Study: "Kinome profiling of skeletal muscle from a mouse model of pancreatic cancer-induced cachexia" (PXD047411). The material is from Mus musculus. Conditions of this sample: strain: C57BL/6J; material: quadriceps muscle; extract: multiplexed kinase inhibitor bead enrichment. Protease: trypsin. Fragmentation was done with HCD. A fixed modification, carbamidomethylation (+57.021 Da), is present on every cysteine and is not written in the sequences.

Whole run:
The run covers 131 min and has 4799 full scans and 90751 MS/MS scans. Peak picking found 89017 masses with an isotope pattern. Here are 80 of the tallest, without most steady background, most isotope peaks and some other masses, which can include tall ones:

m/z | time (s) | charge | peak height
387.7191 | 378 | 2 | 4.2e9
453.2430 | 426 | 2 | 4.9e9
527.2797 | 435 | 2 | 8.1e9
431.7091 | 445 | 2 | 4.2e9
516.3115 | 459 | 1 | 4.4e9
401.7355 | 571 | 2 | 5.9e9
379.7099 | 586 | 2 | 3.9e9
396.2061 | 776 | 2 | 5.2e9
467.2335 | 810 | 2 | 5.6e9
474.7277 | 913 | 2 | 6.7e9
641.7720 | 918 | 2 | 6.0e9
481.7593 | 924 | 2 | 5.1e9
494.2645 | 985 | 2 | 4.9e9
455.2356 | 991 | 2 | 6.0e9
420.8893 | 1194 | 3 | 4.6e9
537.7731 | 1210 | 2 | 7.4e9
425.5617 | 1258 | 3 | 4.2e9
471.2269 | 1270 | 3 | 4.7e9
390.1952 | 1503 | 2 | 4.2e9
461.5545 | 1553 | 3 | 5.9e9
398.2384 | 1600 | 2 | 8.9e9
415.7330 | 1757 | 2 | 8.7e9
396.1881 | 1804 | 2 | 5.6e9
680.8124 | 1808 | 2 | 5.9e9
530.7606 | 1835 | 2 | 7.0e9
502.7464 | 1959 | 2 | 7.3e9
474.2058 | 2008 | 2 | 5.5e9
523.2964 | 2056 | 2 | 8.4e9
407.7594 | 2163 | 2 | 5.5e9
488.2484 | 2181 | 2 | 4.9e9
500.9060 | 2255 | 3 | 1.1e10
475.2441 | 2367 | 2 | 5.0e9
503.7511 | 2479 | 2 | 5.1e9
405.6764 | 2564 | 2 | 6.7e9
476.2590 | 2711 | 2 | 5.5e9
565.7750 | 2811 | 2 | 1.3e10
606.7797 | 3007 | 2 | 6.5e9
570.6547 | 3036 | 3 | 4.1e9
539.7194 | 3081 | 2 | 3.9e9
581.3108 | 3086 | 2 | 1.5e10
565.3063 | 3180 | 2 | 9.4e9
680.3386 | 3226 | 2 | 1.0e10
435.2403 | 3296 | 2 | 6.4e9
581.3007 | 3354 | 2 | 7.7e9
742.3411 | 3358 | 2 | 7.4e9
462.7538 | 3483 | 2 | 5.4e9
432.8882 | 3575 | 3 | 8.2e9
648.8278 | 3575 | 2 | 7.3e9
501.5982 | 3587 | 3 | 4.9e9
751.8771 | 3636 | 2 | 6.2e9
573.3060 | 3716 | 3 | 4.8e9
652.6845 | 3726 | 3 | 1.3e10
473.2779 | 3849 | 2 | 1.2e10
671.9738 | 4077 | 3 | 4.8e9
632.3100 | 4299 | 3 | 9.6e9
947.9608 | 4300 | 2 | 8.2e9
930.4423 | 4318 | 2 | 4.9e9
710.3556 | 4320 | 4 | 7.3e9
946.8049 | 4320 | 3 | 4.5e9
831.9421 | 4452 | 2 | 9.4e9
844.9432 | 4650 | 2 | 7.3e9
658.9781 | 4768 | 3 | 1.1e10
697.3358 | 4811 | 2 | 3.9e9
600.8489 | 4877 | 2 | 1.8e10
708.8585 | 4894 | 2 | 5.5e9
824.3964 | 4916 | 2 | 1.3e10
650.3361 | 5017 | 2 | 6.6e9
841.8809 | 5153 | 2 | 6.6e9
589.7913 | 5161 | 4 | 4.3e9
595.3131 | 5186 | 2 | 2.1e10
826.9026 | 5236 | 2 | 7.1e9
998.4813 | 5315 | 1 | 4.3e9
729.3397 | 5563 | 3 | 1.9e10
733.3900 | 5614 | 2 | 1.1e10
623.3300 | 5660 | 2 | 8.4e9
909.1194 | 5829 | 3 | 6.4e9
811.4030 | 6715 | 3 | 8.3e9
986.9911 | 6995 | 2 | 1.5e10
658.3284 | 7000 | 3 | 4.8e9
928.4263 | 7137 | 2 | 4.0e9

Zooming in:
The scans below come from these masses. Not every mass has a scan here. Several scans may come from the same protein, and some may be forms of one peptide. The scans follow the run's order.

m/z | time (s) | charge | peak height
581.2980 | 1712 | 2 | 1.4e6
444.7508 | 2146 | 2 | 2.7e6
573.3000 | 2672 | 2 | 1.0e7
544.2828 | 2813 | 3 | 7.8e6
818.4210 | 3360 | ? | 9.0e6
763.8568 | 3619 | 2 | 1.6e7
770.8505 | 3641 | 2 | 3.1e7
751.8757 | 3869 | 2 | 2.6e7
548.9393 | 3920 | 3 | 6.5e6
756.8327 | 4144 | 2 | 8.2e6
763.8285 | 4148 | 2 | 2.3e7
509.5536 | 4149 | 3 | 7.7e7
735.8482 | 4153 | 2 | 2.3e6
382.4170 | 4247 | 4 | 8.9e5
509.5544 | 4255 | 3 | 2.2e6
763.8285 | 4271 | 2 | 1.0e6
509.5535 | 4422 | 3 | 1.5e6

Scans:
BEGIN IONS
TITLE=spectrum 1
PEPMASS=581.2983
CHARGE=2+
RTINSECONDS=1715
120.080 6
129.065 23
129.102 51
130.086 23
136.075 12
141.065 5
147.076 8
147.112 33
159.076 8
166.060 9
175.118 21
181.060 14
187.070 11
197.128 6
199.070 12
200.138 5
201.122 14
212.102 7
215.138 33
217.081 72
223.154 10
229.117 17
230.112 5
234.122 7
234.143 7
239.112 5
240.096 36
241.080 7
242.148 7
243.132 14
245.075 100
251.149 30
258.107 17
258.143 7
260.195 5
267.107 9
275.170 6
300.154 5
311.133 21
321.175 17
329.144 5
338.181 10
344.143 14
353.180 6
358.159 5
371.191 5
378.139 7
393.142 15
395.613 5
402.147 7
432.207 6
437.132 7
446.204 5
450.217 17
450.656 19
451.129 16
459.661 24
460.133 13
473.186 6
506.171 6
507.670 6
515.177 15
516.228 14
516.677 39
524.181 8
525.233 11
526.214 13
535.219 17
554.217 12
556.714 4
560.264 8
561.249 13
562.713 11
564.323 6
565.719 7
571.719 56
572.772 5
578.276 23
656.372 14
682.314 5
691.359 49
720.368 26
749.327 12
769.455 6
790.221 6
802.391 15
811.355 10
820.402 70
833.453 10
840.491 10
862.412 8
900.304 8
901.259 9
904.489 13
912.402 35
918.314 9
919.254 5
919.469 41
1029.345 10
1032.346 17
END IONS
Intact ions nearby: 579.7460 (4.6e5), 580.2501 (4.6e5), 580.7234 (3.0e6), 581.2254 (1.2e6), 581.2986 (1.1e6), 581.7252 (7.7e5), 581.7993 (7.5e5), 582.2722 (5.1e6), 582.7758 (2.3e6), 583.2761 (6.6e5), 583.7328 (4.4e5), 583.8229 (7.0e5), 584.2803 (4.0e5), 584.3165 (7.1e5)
Assignment: EQALGM[Oxidation]QLQK [0.80] or another sequence or form [0.20]
Marked peaks: {"y1": 147.112, "y2": 275.170, "y6": 720.368, "y7": 833.453, "y8": 904.489, "b2": 258.107, "b3": 329.144, "y1-H2O": 129.102, "y1-NH3": 130.086, "y2-NH3": 258.143, "y6-CH4SO": 656.372, "y7-CH4SO": 769.455, "y8-CH4SO": 840.491, "b2-H2O": 240.096, "b2-NH3": 241.080, "b3-H2O": 311.133, "a2": 230.112}

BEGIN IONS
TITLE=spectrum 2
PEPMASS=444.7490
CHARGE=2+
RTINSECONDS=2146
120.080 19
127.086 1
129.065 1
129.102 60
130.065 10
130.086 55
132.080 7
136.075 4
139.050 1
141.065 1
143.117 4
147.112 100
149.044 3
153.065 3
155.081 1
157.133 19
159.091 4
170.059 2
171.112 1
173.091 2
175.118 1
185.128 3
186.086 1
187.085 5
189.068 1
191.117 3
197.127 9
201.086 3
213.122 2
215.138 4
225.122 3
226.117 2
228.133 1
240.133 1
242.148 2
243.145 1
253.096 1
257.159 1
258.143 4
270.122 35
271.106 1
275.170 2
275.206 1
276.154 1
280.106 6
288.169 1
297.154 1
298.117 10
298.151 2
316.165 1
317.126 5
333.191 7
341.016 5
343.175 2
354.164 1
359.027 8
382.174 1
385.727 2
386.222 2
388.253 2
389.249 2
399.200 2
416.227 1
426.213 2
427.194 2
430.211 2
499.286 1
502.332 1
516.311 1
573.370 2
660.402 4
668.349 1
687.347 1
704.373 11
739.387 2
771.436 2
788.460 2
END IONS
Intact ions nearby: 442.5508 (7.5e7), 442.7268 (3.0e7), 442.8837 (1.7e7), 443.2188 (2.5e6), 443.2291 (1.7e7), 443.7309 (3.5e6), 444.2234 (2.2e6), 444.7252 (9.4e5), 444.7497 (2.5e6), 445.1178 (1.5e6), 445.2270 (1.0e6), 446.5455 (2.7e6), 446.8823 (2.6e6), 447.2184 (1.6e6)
Assignment: ALGMQLQK [0.99]
Marked peaks: {"y1": 147.112, "y2": 275.170, "y3": 388.253, "y4": 516.311, "y6": 704.373, "b2": 185.128, "b3": 242.148, "y1-H2O": 129.102, "y1-NH3": 130.086, "y2-H2O": 257.159, "y2-NH3": 258.143, "y4-NH3": 499.286, "y6-NH3": 687.347, "a2": 157.133, "int(LG-CO)": 143.117, "int(LG)": 171.112, "int(GM)": 189.068, "int(GMQ)": 317.126, "int(LGMQ)": 430.211}

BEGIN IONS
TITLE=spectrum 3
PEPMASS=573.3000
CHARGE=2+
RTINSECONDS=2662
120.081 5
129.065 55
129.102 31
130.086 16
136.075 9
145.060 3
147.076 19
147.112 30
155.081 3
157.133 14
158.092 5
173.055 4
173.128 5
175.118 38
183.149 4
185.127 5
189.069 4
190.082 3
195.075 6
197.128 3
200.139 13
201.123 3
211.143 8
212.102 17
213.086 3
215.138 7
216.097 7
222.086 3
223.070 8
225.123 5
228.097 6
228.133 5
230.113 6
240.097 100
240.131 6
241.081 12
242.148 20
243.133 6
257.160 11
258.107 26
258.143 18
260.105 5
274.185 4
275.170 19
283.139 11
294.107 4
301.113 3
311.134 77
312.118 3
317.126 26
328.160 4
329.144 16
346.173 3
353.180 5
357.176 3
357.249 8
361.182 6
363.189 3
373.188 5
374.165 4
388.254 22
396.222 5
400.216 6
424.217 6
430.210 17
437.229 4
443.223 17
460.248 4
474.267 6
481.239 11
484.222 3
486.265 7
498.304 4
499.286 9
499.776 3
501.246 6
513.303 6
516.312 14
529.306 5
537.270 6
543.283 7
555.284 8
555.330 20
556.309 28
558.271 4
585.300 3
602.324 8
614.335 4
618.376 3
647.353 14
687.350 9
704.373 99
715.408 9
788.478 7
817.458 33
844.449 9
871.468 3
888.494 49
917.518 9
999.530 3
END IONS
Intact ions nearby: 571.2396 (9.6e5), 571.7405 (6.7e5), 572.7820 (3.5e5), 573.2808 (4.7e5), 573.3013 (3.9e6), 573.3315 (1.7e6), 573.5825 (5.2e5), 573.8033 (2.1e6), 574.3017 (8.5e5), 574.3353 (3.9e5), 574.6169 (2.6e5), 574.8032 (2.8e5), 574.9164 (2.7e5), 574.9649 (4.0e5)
Against scan 2, the neutral mass is about 257.10 Da heavier. The peaks in common include that scan's y1, y2, y3, y4 and y6.
Assignment: EQALGMQLQK [0.99]
Marked peaks: {"y1": 147.112, "y2": 275.170, "y3": 388.254, "y4": 516.312, "y5": 647.353, "y6": 704.373, "y7": 817.458, "y8": 888.494, "b2": 258.107, "b3": 329.144, "y1-H2O": 129.102, "y1-NH3": 130.086, "y2-H2O": 257.160, "y2-NH3": 258.143, "y4-H2O": 498.304, "y4-NH3": 499.286, "y6-NH3": 687.350, "y8-NH3": 871.468, "y9-NH3": 999.530, "b2-H2O": 240.097, "b2-NH3": 241.081, "b3-H2O": 311.134, "b3-NH3": 312.118, "b4-H2O": 424.217, "b5-H2O": 481.239, "a2": 230.113, "int(AL-CO)": 157.133, "int(AL)": 185.127, "int(GM)": 189.069, "int(QL)": 242.148, "int(MQ)": 260.105, "int(GMQ)": 317.126, "int(MQL)": 373.188, "int(LGMQ)": 430.210, "int(MQLQ)": 501.246}

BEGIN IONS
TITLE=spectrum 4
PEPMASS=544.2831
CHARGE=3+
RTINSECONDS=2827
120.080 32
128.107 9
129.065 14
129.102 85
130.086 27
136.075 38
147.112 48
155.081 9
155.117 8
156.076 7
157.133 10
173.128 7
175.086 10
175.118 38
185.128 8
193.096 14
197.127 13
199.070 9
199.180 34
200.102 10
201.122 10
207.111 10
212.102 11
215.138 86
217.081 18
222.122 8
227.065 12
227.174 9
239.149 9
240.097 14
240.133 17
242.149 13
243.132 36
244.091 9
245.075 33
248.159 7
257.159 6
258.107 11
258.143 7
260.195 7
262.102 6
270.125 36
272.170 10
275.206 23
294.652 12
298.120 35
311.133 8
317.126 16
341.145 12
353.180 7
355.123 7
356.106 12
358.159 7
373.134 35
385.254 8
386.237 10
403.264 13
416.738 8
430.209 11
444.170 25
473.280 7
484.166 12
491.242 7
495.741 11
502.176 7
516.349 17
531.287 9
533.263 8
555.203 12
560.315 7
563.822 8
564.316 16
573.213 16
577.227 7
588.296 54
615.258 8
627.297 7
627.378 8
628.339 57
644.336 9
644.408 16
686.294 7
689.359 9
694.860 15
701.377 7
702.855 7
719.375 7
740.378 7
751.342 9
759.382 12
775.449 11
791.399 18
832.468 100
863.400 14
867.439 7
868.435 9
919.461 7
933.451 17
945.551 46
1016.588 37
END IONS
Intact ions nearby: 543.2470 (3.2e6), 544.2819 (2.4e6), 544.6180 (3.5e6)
Assignment: IEDEQALGMQLQKK [0.99]
Marked peaks: {"y1": 147.112, "y2": 275.206, "y3": 403.264, "y4": 516.349, "y5": 644.408, "y6": 775.449, "y7": 832.468, "y7(2+)": 416.738, "y8": 945.551, "y8(2+)": 473.280, "y9": 1016.588, "y12(2+)": 694.860, "y13(2+)": 759.382, "b2": 243.132, "b3": 358.159, "b5": 615.258, "b6": 686.294, "y1-H2O": 129.102, "y1-NH3": 130.086, "y3-H2O": 385.254, "y3-NH3": 386.237, "y5-NH3": 627.378, "y10-NH3(2+)": 564.316, "y11-H2O(2+)": 628.339, "a2": 215.138, "int(ALG)": 242.149, "int(GMQ)": 317.126, "int(DEQ-H2O)": 355.123, "int(DEQ)": 373.134, "int(LGMQ)": 430.209, "int(DEQA)": 444.170, "int(EDEQ)": 502.176}

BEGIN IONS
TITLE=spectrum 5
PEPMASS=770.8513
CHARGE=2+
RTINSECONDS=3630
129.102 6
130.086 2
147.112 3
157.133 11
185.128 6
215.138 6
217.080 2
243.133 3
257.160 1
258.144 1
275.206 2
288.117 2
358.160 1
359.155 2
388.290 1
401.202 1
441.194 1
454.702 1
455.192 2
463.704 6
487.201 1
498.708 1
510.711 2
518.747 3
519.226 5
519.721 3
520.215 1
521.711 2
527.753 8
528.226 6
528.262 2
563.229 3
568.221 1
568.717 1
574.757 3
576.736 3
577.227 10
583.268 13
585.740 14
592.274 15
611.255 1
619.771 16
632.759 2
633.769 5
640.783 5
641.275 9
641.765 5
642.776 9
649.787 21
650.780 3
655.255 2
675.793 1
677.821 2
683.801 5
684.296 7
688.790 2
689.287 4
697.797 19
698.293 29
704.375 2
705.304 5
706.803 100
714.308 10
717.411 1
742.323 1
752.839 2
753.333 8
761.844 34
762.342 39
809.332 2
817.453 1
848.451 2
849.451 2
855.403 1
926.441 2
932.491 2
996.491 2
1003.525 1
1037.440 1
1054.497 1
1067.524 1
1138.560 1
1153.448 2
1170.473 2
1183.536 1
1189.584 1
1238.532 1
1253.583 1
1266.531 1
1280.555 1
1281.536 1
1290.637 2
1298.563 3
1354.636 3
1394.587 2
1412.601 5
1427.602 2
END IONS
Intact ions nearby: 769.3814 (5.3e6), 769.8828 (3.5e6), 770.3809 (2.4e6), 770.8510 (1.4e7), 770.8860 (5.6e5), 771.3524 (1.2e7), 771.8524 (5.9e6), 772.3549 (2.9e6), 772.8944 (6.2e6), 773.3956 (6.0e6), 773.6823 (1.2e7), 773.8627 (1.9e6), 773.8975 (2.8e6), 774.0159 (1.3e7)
Assignment: none found

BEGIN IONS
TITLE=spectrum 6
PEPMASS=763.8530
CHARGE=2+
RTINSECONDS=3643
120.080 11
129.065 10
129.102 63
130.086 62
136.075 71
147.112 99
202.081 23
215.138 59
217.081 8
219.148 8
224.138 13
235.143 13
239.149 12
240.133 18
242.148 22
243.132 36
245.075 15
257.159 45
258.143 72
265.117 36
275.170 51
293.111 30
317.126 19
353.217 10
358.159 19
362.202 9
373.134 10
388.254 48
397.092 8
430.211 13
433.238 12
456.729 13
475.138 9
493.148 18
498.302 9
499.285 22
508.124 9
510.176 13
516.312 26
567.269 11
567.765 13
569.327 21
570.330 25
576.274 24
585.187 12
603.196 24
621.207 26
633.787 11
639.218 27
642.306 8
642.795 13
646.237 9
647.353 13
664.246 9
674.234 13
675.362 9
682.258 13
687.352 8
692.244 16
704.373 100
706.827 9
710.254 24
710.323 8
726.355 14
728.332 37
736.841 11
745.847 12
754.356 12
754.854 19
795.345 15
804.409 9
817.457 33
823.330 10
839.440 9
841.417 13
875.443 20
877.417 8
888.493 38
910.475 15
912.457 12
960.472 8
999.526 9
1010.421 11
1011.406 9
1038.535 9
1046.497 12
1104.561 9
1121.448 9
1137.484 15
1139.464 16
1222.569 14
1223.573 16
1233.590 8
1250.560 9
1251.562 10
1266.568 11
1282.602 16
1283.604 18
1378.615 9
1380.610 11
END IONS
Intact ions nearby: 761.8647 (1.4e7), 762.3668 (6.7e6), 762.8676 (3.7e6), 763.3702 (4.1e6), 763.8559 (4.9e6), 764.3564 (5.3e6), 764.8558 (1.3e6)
Compared with scan 4, this peptide measures about 104.14 Da lighter. Recurring here: scan 4's b2, b3 and y1. Moved by the same mass, divided by the ion's charge: scan 4's y12(2+) to 642.795 (y11(2+) here).
Assignment: IEDEQALGMQLQK, carrying an aluminium ion in place of three protons (+23.958 Da) at an undetermined site [0.90]
Marked peaks: {"y1": 147.112, "y2": 275.170, "y3": 388.254, "y4": 516.312, "y5": 647.353, "y6": 704.373, "y7": 817.457, "y8": 888.493, "y11(2+)": 642.795, "b2": 243.132, "b3": 358.159, "b5": 639.218, "b6": 710.254, "b9": 1011.406, "b10": 1139.464, "b12": 1380.610, "y1-H2O": 129.102, "y1-NH3": 130.086, "y2-H2O": 257.159, "y2-NH3": 258.143, "y4-H2O": 498.302, "y4-NH3": 499.285, "y6-NH3": 687.352, "y9-NH3": 999.526, "y10-H2O(2+)": 576.274, "y11-H2O": 1266.568, "y11-H2O(2+)": 633.787, "b4-H2O": 493.148, "b5-H2O": 621.207, "b6-H2O": 692.244, "b10-H2O": 1121.448, "a2": 215.138, "a6": 682.258, "p-H2O(2+)": 754.854, "int(ED-CO)": 217.081, "int(QL)": 242.148, "int(ED)": 245.075, "int(GMQ)": 317.126, "int(DE[Cation:Al]Q)": 397.092, "int(LGMQ)": 430.211}

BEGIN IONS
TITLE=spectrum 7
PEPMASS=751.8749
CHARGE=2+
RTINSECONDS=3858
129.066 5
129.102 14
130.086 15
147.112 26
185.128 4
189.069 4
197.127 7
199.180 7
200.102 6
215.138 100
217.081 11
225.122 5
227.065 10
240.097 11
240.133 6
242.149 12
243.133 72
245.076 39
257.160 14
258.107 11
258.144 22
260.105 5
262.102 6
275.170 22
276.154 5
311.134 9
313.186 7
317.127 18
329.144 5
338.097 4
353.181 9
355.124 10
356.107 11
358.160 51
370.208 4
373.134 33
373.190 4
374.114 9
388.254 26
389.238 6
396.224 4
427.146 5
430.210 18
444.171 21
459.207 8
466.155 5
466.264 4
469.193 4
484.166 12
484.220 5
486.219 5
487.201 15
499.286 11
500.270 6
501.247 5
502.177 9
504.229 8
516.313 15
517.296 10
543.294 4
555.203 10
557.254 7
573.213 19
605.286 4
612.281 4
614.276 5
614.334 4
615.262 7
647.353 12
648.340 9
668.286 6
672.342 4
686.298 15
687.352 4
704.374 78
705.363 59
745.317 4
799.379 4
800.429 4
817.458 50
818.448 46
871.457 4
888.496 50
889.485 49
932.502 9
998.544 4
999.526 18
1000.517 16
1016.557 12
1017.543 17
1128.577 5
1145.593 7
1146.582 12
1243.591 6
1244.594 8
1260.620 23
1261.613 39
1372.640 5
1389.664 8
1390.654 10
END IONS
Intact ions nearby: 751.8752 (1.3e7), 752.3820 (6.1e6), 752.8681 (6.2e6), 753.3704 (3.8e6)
Relative to scan 6, the neutral mass is about 23.96 Da lighter. The peaks in common include that scan's y1, y2, y3, y4, y5, y6, y7 and y8. Shifted by that mass: that scan's b5 to 615.262, b6 to 686.298.
Assignment: IEDEQALGMQLQK [0.99]
Marked peaks: {"y1": 147.112, "y2": 275.170, "y3": 388.254, "y4": 516.313, "y5": 647.353, "y6": 704.374, "y7": 817.458, "y8": 888.496, "y9": 1016.557, "y10": 1145.593, "y11": 1260.620, "y12": 1389.664, "b2": 243.133, "b3": 358.160, "b4": 487.201, "b5": 615.262, "b6": 686.298, "b7": 799.379, "y1-H2O": 129.102, "y1-NH3": 130.086, "y2-H2O": 257.160, "y2-NH3": 258.144, "y4-NH3": 499.286, "y6-NH3": 687.352, "y7-NH3": 800.429, "y9-NH3": 999.526, "y9-NH3(2+)": 500.270, "y10-NH3": 1128.577, "y11-NH3": 1243.591, "y12-NH3": 1372.640, "b2-H2O": 225.122, "b4-H2O": 469.193, "b6-H2O": 668.286, "a2": 215.138, "a4": 459.207, "int(AL)": 185.128, "int(GM)": 189.069, "int(QA)": 200.102, "int(ED-CO)": 217.081, "int(ED-H2O)": 227.065, "int(EQ-H2O)": 240.097, "int(QL)": 242.149, "int(ED)": 245.076, "int(EQ)": 258.107, "int(MQ)": 260.105, "int(EQA-H2O)": 311.134, "int(QAL)": 313.186, "int(GMQ)": 317.127, "int(EQA)": 329.144, "int(DEQ-H2O)": 355.124, "int(QLQ)": 370.208, "int(DEQ)": 373.134, "int(MQL)": 373.190, "int(LGMQ)": 430.210, "int(DEQA)": 444.171, "int(MQLQ)": 501.247, "int(EDEQ)": 502.177, "y11-NH3+i": 1244.594}

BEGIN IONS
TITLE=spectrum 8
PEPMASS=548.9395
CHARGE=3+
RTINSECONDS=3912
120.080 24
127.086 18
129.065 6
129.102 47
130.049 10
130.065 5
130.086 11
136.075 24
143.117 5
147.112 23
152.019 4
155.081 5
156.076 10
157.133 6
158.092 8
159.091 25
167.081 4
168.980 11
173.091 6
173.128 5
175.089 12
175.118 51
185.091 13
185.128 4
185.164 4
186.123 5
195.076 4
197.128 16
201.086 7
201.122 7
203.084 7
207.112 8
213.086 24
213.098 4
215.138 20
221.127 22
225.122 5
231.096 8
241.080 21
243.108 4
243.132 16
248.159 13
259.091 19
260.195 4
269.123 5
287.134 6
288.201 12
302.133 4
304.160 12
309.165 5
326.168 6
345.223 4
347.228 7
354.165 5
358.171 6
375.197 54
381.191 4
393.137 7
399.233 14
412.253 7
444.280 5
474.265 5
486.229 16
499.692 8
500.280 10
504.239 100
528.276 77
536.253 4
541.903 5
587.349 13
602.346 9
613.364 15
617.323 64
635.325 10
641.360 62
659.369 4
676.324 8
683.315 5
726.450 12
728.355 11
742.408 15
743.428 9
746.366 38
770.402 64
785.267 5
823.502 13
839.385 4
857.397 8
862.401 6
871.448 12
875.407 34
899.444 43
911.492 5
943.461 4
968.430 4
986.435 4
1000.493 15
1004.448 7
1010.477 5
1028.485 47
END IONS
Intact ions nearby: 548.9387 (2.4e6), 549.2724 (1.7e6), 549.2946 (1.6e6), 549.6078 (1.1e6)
Assignment: RIEELEEEIEAER [0.50] or RIEELEEELEAER [0.50]
The sequence fits with Ile and with Leu.
Marked peaks, assuming the first: {"y1": 175.118, "y2": 304.160, "y3": 375.197, "y4": 504.239, "y5": 617.323, "y5(2+)": 309.165, "y6": 746.366, "y7": 875.407, "y8": 1004.448, "b3": 399.233, "b4": 528.276, "b5": 641.360, "b6": 770.402, "b7": 899.444, "b8": 1028.485, "y1-NH3": 158.092, "y2-NH3": 287.134, "y3-NH3": 358.171, "y4-H2O": 486.229, "y6-H2O": 728.355, "y7-H2O": 857.397, "y8-H2O": 986.435, "b2-NH3(2+)": 127.086, "b8-H2O": 1010.477, "a4": 500.280, "a5": 613.364, "a6": 742.408, "a7": 871.448, "a8": 1000.493, "int(EA-CO)": 173.091, "int(EA)": 201.086, "int(IE-CO)": 215.138, "int(IE-H2O)": 225.122, "int(EE-CO)": 231.096, "int(EE-H2O)": 241.080, "int(IE)": 243.132, "int(EE)": 259.091}

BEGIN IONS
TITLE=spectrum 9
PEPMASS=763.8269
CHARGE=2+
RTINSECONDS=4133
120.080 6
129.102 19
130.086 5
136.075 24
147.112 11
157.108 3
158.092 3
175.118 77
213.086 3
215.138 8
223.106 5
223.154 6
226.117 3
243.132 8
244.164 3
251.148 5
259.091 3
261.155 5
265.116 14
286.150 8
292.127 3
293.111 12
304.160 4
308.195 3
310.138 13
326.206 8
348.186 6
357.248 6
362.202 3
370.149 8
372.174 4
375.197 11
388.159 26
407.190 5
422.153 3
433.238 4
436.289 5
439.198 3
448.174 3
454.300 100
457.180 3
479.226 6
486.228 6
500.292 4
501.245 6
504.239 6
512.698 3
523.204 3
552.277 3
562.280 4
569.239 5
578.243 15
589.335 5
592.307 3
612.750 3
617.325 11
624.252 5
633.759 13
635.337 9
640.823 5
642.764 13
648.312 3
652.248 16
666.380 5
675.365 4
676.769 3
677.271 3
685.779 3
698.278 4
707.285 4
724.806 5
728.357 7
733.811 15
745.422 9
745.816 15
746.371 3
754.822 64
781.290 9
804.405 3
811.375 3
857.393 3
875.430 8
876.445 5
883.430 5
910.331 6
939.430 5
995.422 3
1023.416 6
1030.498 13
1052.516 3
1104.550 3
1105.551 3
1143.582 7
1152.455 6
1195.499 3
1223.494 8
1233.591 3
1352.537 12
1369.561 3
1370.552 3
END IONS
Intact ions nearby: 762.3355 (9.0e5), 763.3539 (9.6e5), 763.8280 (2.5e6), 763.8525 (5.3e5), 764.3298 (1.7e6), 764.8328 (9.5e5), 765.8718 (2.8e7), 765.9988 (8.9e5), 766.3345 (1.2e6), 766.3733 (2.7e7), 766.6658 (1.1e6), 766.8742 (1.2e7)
Assignment: IEELEEEIEAER and a calcium ion in place of two protons (+37.947 Da), position not fixed by the fragments [0.45] or IEELEEELEAER, carrying a calcium ion in place of two protons (+37.947 Da) at an undetermined site [0.45]
The sequence fits with Ile and with Leu.
Marked peaks, assuming the first: {"y1": 175.118, "y2": 304.160, "y3": 375.197, "y4": 504.239, "y5": 617.325, "y6": 746.371, "y9(2+)": 578.243, "y10(2+)": 642.764, "y11(2+)": 707.285, "b2": 243.132, "b3": 372.174, "b5": 652.248, "b6": 781.290, "b7": 910.331, "b8": 1023.416, "b9": 1152.455, "b10": 1223.494, "b11": 1352.537, "y1-H2O": 157.108, "y1-NH3": 158.092, "y2-H2O": 286.150, "y4-H2O": 486.228, "y6-H2O": 728.357, "y7-H2O": 857.393, "y8-H2O(2+)": 512.698, "y9-H2O(2+)": 569.239, "y10-H2O(2+)": 633.759, "y11-H2O(2+)": 698.278, "a2": 215.138, "a5": 624.252, "a8": 995.422, "a10": 1195.499, "p-H2O(2+)": 754.822}

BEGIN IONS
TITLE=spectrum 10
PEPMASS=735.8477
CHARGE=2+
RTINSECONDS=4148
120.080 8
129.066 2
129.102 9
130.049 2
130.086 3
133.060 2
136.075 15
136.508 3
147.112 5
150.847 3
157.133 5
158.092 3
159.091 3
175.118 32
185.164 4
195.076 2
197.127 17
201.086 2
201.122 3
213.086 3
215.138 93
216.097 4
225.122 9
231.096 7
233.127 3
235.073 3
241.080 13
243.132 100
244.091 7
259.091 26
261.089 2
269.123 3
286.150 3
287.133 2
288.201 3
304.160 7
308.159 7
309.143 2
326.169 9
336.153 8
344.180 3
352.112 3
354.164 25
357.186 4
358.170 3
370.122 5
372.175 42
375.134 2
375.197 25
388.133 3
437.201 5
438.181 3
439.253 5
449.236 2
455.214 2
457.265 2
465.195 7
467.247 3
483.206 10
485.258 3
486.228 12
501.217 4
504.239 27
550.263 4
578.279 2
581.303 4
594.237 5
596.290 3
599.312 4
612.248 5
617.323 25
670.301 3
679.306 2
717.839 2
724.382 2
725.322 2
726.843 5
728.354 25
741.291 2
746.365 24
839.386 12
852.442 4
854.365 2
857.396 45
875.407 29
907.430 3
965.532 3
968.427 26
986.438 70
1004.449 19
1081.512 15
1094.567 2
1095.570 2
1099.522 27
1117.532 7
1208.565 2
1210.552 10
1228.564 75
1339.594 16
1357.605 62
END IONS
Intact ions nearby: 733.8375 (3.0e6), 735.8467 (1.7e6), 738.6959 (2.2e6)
Assignment: IEELE[Dehydrated]EEIEAER [0.30] or IEELE[Dehydrated]EELEAER [0.30] or IEELEE[Dehydrated]EIEAER [0.25] or another sequence or form [0.15]
Marked peaks, assuming the first: {"y1": 175.118, "y2": 304.160, "y3": 375.197, "y4": 504.239, "y5": 617.323, "y6": 746.365, "y7": 875.407, "y8": 986.438, "y9": 1099.522, "y9(2+)": 550.263, "y10": 1228.564, "y11": 1357.605, "y11(2+)": 679.306, "b2": 243.132, "b3": 372.175, "b4": 485.258, "b5": 596.290, "y1-NH3": 158.092, "y2-H2O": 286.150, "y2-NH3": 287.133, "y3-H2O": 357.186, "y3-NH3": 358.170, "y4-H2O": 486.228, "y5-H2O": 599.312, "y6-H2O": 728.354, "y7-H2O": 857.396, "y8-H2O": 968.427, "y9-H2O": 1081.512, "y10-H2O": 1210.552, "y11-H2O": 1339.594, "y11-H2O(2+)": 670.301, "b2-H2O": 225.122, "b3-H2O": 354.164, "b4-H2O": 467.247, "b5-H2O": 578.279, "a2": 215.138, "a3": 344.180, "a4": 457.265, "p-H2O(2+)": 726.843, "int(EA)": 201.086, "int(E[Dehydrated]E-CO)": 213.086, "int(EE-CO)": 231.096, "int(E[Dehydrated]E)": 241.080, "int(EE)": 259.091, "int(E[Dehydrated]EE-H2O)": 352.112, "int(E[Dehydrated]EE)": 370.122, "int(EELE[Dehydrated])": 483.206, "int(EEIE)": 501.217}

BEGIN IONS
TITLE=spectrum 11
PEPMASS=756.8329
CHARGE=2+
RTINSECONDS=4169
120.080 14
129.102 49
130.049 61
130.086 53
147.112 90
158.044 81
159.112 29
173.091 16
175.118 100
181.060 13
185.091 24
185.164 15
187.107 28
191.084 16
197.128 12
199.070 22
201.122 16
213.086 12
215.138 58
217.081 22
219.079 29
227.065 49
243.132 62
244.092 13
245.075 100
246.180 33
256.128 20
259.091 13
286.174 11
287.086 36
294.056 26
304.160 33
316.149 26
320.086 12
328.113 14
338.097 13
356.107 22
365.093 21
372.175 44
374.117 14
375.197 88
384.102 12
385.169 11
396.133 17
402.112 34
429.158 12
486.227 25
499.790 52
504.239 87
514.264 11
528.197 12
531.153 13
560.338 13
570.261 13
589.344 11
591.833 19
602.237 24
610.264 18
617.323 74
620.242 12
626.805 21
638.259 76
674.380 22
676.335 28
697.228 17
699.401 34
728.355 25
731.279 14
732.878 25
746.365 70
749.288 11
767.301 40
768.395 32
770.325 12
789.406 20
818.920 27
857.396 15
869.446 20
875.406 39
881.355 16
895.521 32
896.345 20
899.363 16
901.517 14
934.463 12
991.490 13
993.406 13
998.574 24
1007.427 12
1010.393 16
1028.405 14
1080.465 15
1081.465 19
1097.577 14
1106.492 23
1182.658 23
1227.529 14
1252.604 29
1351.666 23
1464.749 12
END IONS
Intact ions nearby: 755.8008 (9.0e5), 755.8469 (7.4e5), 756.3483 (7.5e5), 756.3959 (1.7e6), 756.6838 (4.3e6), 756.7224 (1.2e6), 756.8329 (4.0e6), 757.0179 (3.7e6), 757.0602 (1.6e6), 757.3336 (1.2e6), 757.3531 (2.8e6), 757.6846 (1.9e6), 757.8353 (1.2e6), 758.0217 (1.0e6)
Assignment: IEELEEEIEAER, carrying an aluminium ion in place of three protons (+23.958 Da) at an undetermined site [0.45] or IEELEEELEAER plus an aluminium ion in place of three protons (+23.958 Da), site not determined [0.45]
The sequence fits with Ile and with Leu.
Marked peaks, assuming the first: {"y1": 175.118, "y2": 304.160, "y3": 375.197, "y4": 504.239, "y5": 617.323, "y6": 746.365, "y7": 875.406, "y8": 1028.405, "b2": 243.132, "b3": 372.175, "b5": 638.259, "b6": 767.301, "b7": 896.345, "y4-H2O": 486.227, "y6-H2O": 728.355, "y7-H2O": 857.396, "y8-H2O": 1010.393, "b5-H2O": 620.242, "b6-H2O": 749.288, "a2": 215.138, "a5": 610.264, "int(ELE[Cation:Al])": 396.133}

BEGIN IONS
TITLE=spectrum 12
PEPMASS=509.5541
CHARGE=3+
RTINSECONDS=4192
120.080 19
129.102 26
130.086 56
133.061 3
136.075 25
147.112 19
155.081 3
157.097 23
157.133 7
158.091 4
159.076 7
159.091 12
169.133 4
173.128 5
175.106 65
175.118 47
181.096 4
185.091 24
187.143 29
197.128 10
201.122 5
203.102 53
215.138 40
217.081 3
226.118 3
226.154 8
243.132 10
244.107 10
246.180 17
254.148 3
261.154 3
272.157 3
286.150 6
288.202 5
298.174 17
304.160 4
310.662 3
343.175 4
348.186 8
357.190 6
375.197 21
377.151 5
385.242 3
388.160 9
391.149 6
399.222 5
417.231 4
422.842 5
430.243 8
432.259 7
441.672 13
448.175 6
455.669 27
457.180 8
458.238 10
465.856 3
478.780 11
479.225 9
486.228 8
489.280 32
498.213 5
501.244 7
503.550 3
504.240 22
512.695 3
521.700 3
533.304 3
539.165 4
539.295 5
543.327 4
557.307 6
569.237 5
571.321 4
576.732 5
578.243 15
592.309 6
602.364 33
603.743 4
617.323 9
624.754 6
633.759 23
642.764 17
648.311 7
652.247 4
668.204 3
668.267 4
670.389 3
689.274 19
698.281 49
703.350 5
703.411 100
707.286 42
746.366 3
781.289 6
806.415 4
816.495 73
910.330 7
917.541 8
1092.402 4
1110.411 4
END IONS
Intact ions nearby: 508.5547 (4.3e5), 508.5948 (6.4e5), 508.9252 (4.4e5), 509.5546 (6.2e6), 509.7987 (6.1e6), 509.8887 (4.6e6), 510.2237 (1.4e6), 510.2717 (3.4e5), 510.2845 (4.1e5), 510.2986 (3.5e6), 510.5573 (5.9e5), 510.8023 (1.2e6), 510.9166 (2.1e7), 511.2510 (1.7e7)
Assignment: IEELEEEIEAER with a calcium ion in place of two protons (+37.947 Da); the site is not settled [0.45] or IEELEEELEAER plus a calcium ion in place of two protons (+37.947 Da), site not determined [0.45]
The sequence fits with Ile and with Leu.
Marked peaks, assuming the first: {"y1": 175.118, "y2": 304.160, "y3": 375.197, "y4": 504.240, "y5": 617.323, "y6": 746.366, "y7(2+)": 457.180, "y8(2+)": 521.700, "y9(2+)": 578.243, "y10(2+)": 642.764, "y11(2+)": 707.286, "b2": 243.132, "b6": 781.289, "b7": 910.330, "y1-NH3": 158.091, "y2-H2O": 286.150, "y3-H2O": 357.190, "y4-H2O": 486.228, "y4-NH3(2+)": 244.107, "y7-H2O(2+)": 448.175, "y8-H2O(2+)": 512.695, "y9-H2O(2+)": 569.237, "y10-H2O(2+)": 633.759, "y11-H2O(2+)": 698.281, "a2": 215.138, "p-H2O(3+)": 503.550, "int(ELEE[Cation:Ca])": 539.165}

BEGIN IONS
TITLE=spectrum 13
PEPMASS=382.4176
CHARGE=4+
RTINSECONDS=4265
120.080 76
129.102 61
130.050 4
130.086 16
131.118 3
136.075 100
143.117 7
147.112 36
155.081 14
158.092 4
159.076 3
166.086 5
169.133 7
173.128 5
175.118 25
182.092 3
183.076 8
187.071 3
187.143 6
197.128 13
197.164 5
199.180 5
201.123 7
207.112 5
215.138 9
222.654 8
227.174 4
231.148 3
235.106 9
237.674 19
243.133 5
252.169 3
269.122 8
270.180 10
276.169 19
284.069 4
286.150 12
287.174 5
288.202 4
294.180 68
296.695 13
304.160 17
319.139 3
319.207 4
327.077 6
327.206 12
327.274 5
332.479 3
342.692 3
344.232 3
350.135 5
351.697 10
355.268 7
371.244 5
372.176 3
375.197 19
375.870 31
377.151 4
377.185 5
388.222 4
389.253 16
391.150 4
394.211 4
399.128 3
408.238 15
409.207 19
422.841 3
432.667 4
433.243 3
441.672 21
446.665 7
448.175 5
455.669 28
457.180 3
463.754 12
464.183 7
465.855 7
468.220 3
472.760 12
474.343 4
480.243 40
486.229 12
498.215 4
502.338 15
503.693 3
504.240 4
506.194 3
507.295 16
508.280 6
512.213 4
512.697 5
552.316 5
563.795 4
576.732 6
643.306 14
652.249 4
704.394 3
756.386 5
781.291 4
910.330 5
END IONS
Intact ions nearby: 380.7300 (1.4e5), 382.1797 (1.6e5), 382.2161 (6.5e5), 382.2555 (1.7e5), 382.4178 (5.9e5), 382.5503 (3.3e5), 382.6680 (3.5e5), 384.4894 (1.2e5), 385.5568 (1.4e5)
Assignment: IEELEEEIEAER and a calcium ion in place of two protons (+37.947 Da), position not fixed by the fragments [0.20] or IEELEEELEAER with a calcium ion in place of two protons (+37.947 Da); the site is not settled [0.20] or another sequence or form [0.60]
The sequence fits with Ile and with Leu.
Marked peaks, assuming the first: {"y1": 175.118, "y2": 304.160, "y3": 375.197, "y4": 504.240, "b2": 243.133, "b3": 372.176, "b5": 652.249, "b6": 781.291, "b7": 910.330, "y1-NH3": 158.092, "y2-H2O": 286.150, "y4-H2O": 486.229, "y8-H2O(2+)": 512.697, "a2": 215.138}

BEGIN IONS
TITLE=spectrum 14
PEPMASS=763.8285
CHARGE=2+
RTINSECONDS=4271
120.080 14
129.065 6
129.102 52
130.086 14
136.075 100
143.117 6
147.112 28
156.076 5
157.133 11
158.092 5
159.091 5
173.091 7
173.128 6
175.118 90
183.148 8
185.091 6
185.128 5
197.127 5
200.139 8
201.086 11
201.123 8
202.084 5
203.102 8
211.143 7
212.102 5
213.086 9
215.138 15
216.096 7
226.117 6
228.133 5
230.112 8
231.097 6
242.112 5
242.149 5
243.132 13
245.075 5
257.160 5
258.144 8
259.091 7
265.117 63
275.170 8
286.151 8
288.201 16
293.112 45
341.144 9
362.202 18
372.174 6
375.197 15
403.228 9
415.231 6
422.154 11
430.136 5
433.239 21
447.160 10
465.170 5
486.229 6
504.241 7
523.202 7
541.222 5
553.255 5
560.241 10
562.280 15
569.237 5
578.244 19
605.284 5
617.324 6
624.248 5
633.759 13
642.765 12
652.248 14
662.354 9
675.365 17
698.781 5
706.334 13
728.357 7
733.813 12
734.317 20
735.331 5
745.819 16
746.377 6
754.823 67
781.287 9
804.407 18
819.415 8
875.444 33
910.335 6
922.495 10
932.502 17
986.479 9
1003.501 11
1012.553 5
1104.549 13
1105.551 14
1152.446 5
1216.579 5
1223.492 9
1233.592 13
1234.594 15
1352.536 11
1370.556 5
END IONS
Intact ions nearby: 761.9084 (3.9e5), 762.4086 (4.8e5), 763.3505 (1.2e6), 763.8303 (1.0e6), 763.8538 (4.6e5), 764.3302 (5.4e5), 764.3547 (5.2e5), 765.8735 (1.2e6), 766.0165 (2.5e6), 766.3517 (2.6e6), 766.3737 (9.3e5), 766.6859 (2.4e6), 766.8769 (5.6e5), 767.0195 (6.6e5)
Assignment: none found

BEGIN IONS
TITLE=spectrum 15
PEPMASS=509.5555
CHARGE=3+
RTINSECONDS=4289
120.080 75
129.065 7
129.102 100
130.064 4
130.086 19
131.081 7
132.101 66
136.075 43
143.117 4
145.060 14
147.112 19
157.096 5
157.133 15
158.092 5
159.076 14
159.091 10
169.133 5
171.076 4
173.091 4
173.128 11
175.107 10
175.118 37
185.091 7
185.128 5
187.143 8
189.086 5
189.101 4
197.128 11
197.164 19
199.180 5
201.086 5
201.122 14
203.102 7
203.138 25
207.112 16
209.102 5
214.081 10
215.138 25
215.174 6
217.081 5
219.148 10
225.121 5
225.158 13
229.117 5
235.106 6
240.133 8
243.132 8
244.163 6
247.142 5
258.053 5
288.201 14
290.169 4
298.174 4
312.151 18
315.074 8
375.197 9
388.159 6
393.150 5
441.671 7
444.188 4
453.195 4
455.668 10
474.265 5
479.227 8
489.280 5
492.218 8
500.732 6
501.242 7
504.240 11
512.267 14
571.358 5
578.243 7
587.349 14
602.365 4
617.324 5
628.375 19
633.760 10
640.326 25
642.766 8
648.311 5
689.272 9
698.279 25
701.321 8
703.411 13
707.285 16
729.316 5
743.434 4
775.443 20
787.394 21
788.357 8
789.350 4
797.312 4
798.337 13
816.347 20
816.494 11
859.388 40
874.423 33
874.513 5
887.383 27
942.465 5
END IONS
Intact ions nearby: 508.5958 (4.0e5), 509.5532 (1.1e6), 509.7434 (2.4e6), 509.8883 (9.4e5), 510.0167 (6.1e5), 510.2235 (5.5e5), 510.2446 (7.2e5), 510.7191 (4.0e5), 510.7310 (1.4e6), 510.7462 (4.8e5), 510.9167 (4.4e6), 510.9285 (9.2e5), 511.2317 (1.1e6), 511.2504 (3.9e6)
Assignment: IEELEEEIEAER, carrying a calcium ion in place of two protons (+37.947 Da) at an undetermined site [0.20] or IEELEEELEAER and a calcium ion in place of two protons (+37.947 Da), position not fixed by the fragments [0.20] or another sequence or form [0.60]
The sequence fits with Ile and with Leu.
Marked peaks, assuming the first: {"y1": 175.118, "y3": 375.197, "y4": 504.240, "y5": 617.324, "y9(2+)": 578.243, "y10(2+)": 642.766, "y11(2+)": 707.285, "b2": 243.132, "y1-NH3": 158.092, "y10-H2O(2+)": 633.760, "y11-H2O(2+)": 698.279, "b2-H2O": 225.121, "a2": 215.138}

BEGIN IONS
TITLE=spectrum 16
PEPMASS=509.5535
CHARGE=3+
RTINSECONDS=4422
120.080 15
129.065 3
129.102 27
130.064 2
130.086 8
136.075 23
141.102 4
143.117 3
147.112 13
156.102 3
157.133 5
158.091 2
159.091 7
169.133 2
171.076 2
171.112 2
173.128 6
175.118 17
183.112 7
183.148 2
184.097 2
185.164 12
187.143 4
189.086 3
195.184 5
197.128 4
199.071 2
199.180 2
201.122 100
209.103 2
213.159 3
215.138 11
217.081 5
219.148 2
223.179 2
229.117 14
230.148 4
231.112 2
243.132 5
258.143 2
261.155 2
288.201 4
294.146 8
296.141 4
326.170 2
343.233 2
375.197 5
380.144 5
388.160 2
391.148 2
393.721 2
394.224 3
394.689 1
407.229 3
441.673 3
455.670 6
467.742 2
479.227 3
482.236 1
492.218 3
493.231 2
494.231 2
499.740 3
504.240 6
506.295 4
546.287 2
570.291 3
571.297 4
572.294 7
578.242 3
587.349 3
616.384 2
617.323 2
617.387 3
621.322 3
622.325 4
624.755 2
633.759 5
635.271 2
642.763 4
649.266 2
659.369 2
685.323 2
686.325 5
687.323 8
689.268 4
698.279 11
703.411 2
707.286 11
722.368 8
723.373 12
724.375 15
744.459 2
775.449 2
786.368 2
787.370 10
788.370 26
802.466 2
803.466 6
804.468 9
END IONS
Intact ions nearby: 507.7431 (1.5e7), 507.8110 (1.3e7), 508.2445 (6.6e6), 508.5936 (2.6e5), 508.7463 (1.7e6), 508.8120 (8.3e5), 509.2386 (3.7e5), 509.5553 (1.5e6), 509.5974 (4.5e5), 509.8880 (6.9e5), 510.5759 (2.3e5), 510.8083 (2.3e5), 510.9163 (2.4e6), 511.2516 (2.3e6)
Assignment: IEELEEEIEAER with a calcium ion in place of two protons (+37.947 Da); the site is not settled [0.20] or IEELEEELEAER with a calcium ion in place of two protons (+37.947 Da); the site is not settled [0.20] or another sequence or form [0.60]
The sequence fits with Ile and with Leu.
Marked peaks, assuming the first: {"y1": 175.118, "y3": 375.197, "y4": 504.240, "y5": 617.323, "y9(2+)": 578.242, "y10(2+)": 642.763, "y11(2+)": 707.286, "b2": 243.132, "y1-NH3": 158.091, "y10-H2O(2+)": 633.759, "y11-H2O(2+)": 698.279, "a2": 215.138}

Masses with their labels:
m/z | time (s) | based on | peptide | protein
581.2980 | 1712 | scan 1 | EQALGM[Oxidation]QLQK (uncertain) | Myh4 (or a close relative), if the peptide is right
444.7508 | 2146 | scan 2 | ALGMQLQK | Myh4 (or a close relative)
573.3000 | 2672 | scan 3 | EQALGMQLQK | Myh4 (or a close relative)
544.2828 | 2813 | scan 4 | IEDEQALGMQLQKK | Myh4 (or a close relative)
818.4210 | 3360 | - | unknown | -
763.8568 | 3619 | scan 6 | IEDEQALGMQLQK + an aluminium ion in place of three protons (+23.958 Da) (site open) | Myh4 (or a close relative)
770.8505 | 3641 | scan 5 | unknown | -
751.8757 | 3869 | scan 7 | IEDEQALGMQLQK | Myh4 (or a close relative)
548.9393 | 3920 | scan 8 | RIEELEEEIEAER (I or L uncertain) | Myh4 (or a close relative)
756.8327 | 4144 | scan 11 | IEELEEEIEAER plus an aluminium ion in place of three protons (+23.958 Da), site not determined (I or L uncertain) | Myh4 (or a close relative)
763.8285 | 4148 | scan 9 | IEELEEEIEAER + a calcium ion in place of two protons (+37.947 Da) (site open) (I or L uncertain) | Myh4 (or a close relative)
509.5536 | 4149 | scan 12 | IEELEEEIEAER with a calcium ion in place of two protons (+37.947 Da) (unlocalised) (I or L uncertain) | Myh4 (or a close relative)
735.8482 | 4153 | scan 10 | IEELE[Dehydrated]EEIEAER (site uncertain) | Myh4 (or a close relative)
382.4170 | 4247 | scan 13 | IEELEEEIEAER + a calcium ion in place of two protons (+37.947 Da) (site open) (only a guess) | Myh4 (or a close relative), if the peptide is right
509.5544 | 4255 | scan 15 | IEELEEEIEAER with a calcium ion in place of two protons (+37.947 Da); the site is not settled (only a guess) | Myh4 (or a close relative), if the peptide is right
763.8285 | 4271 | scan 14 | unknown | -
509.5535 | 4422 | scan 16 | IEELEEEIEAER with a calcium ion in place of two protons (+37.947 Da) (unlocalised) (only a guess) | Myh4 (or a close relative), if the peptide is right

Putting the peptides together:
- Scans 2, 3, 4, 6, 7, 8, 9, 10, 11 and 12: 6 peptides of Myosin-4 (Myh4, Q5SX39). These scans cover residues 1098-1111 and 1118-1130 of its 1939 residues. Each could also come from a close relative. Scans 1, 13, 15 and 16 may belong here too.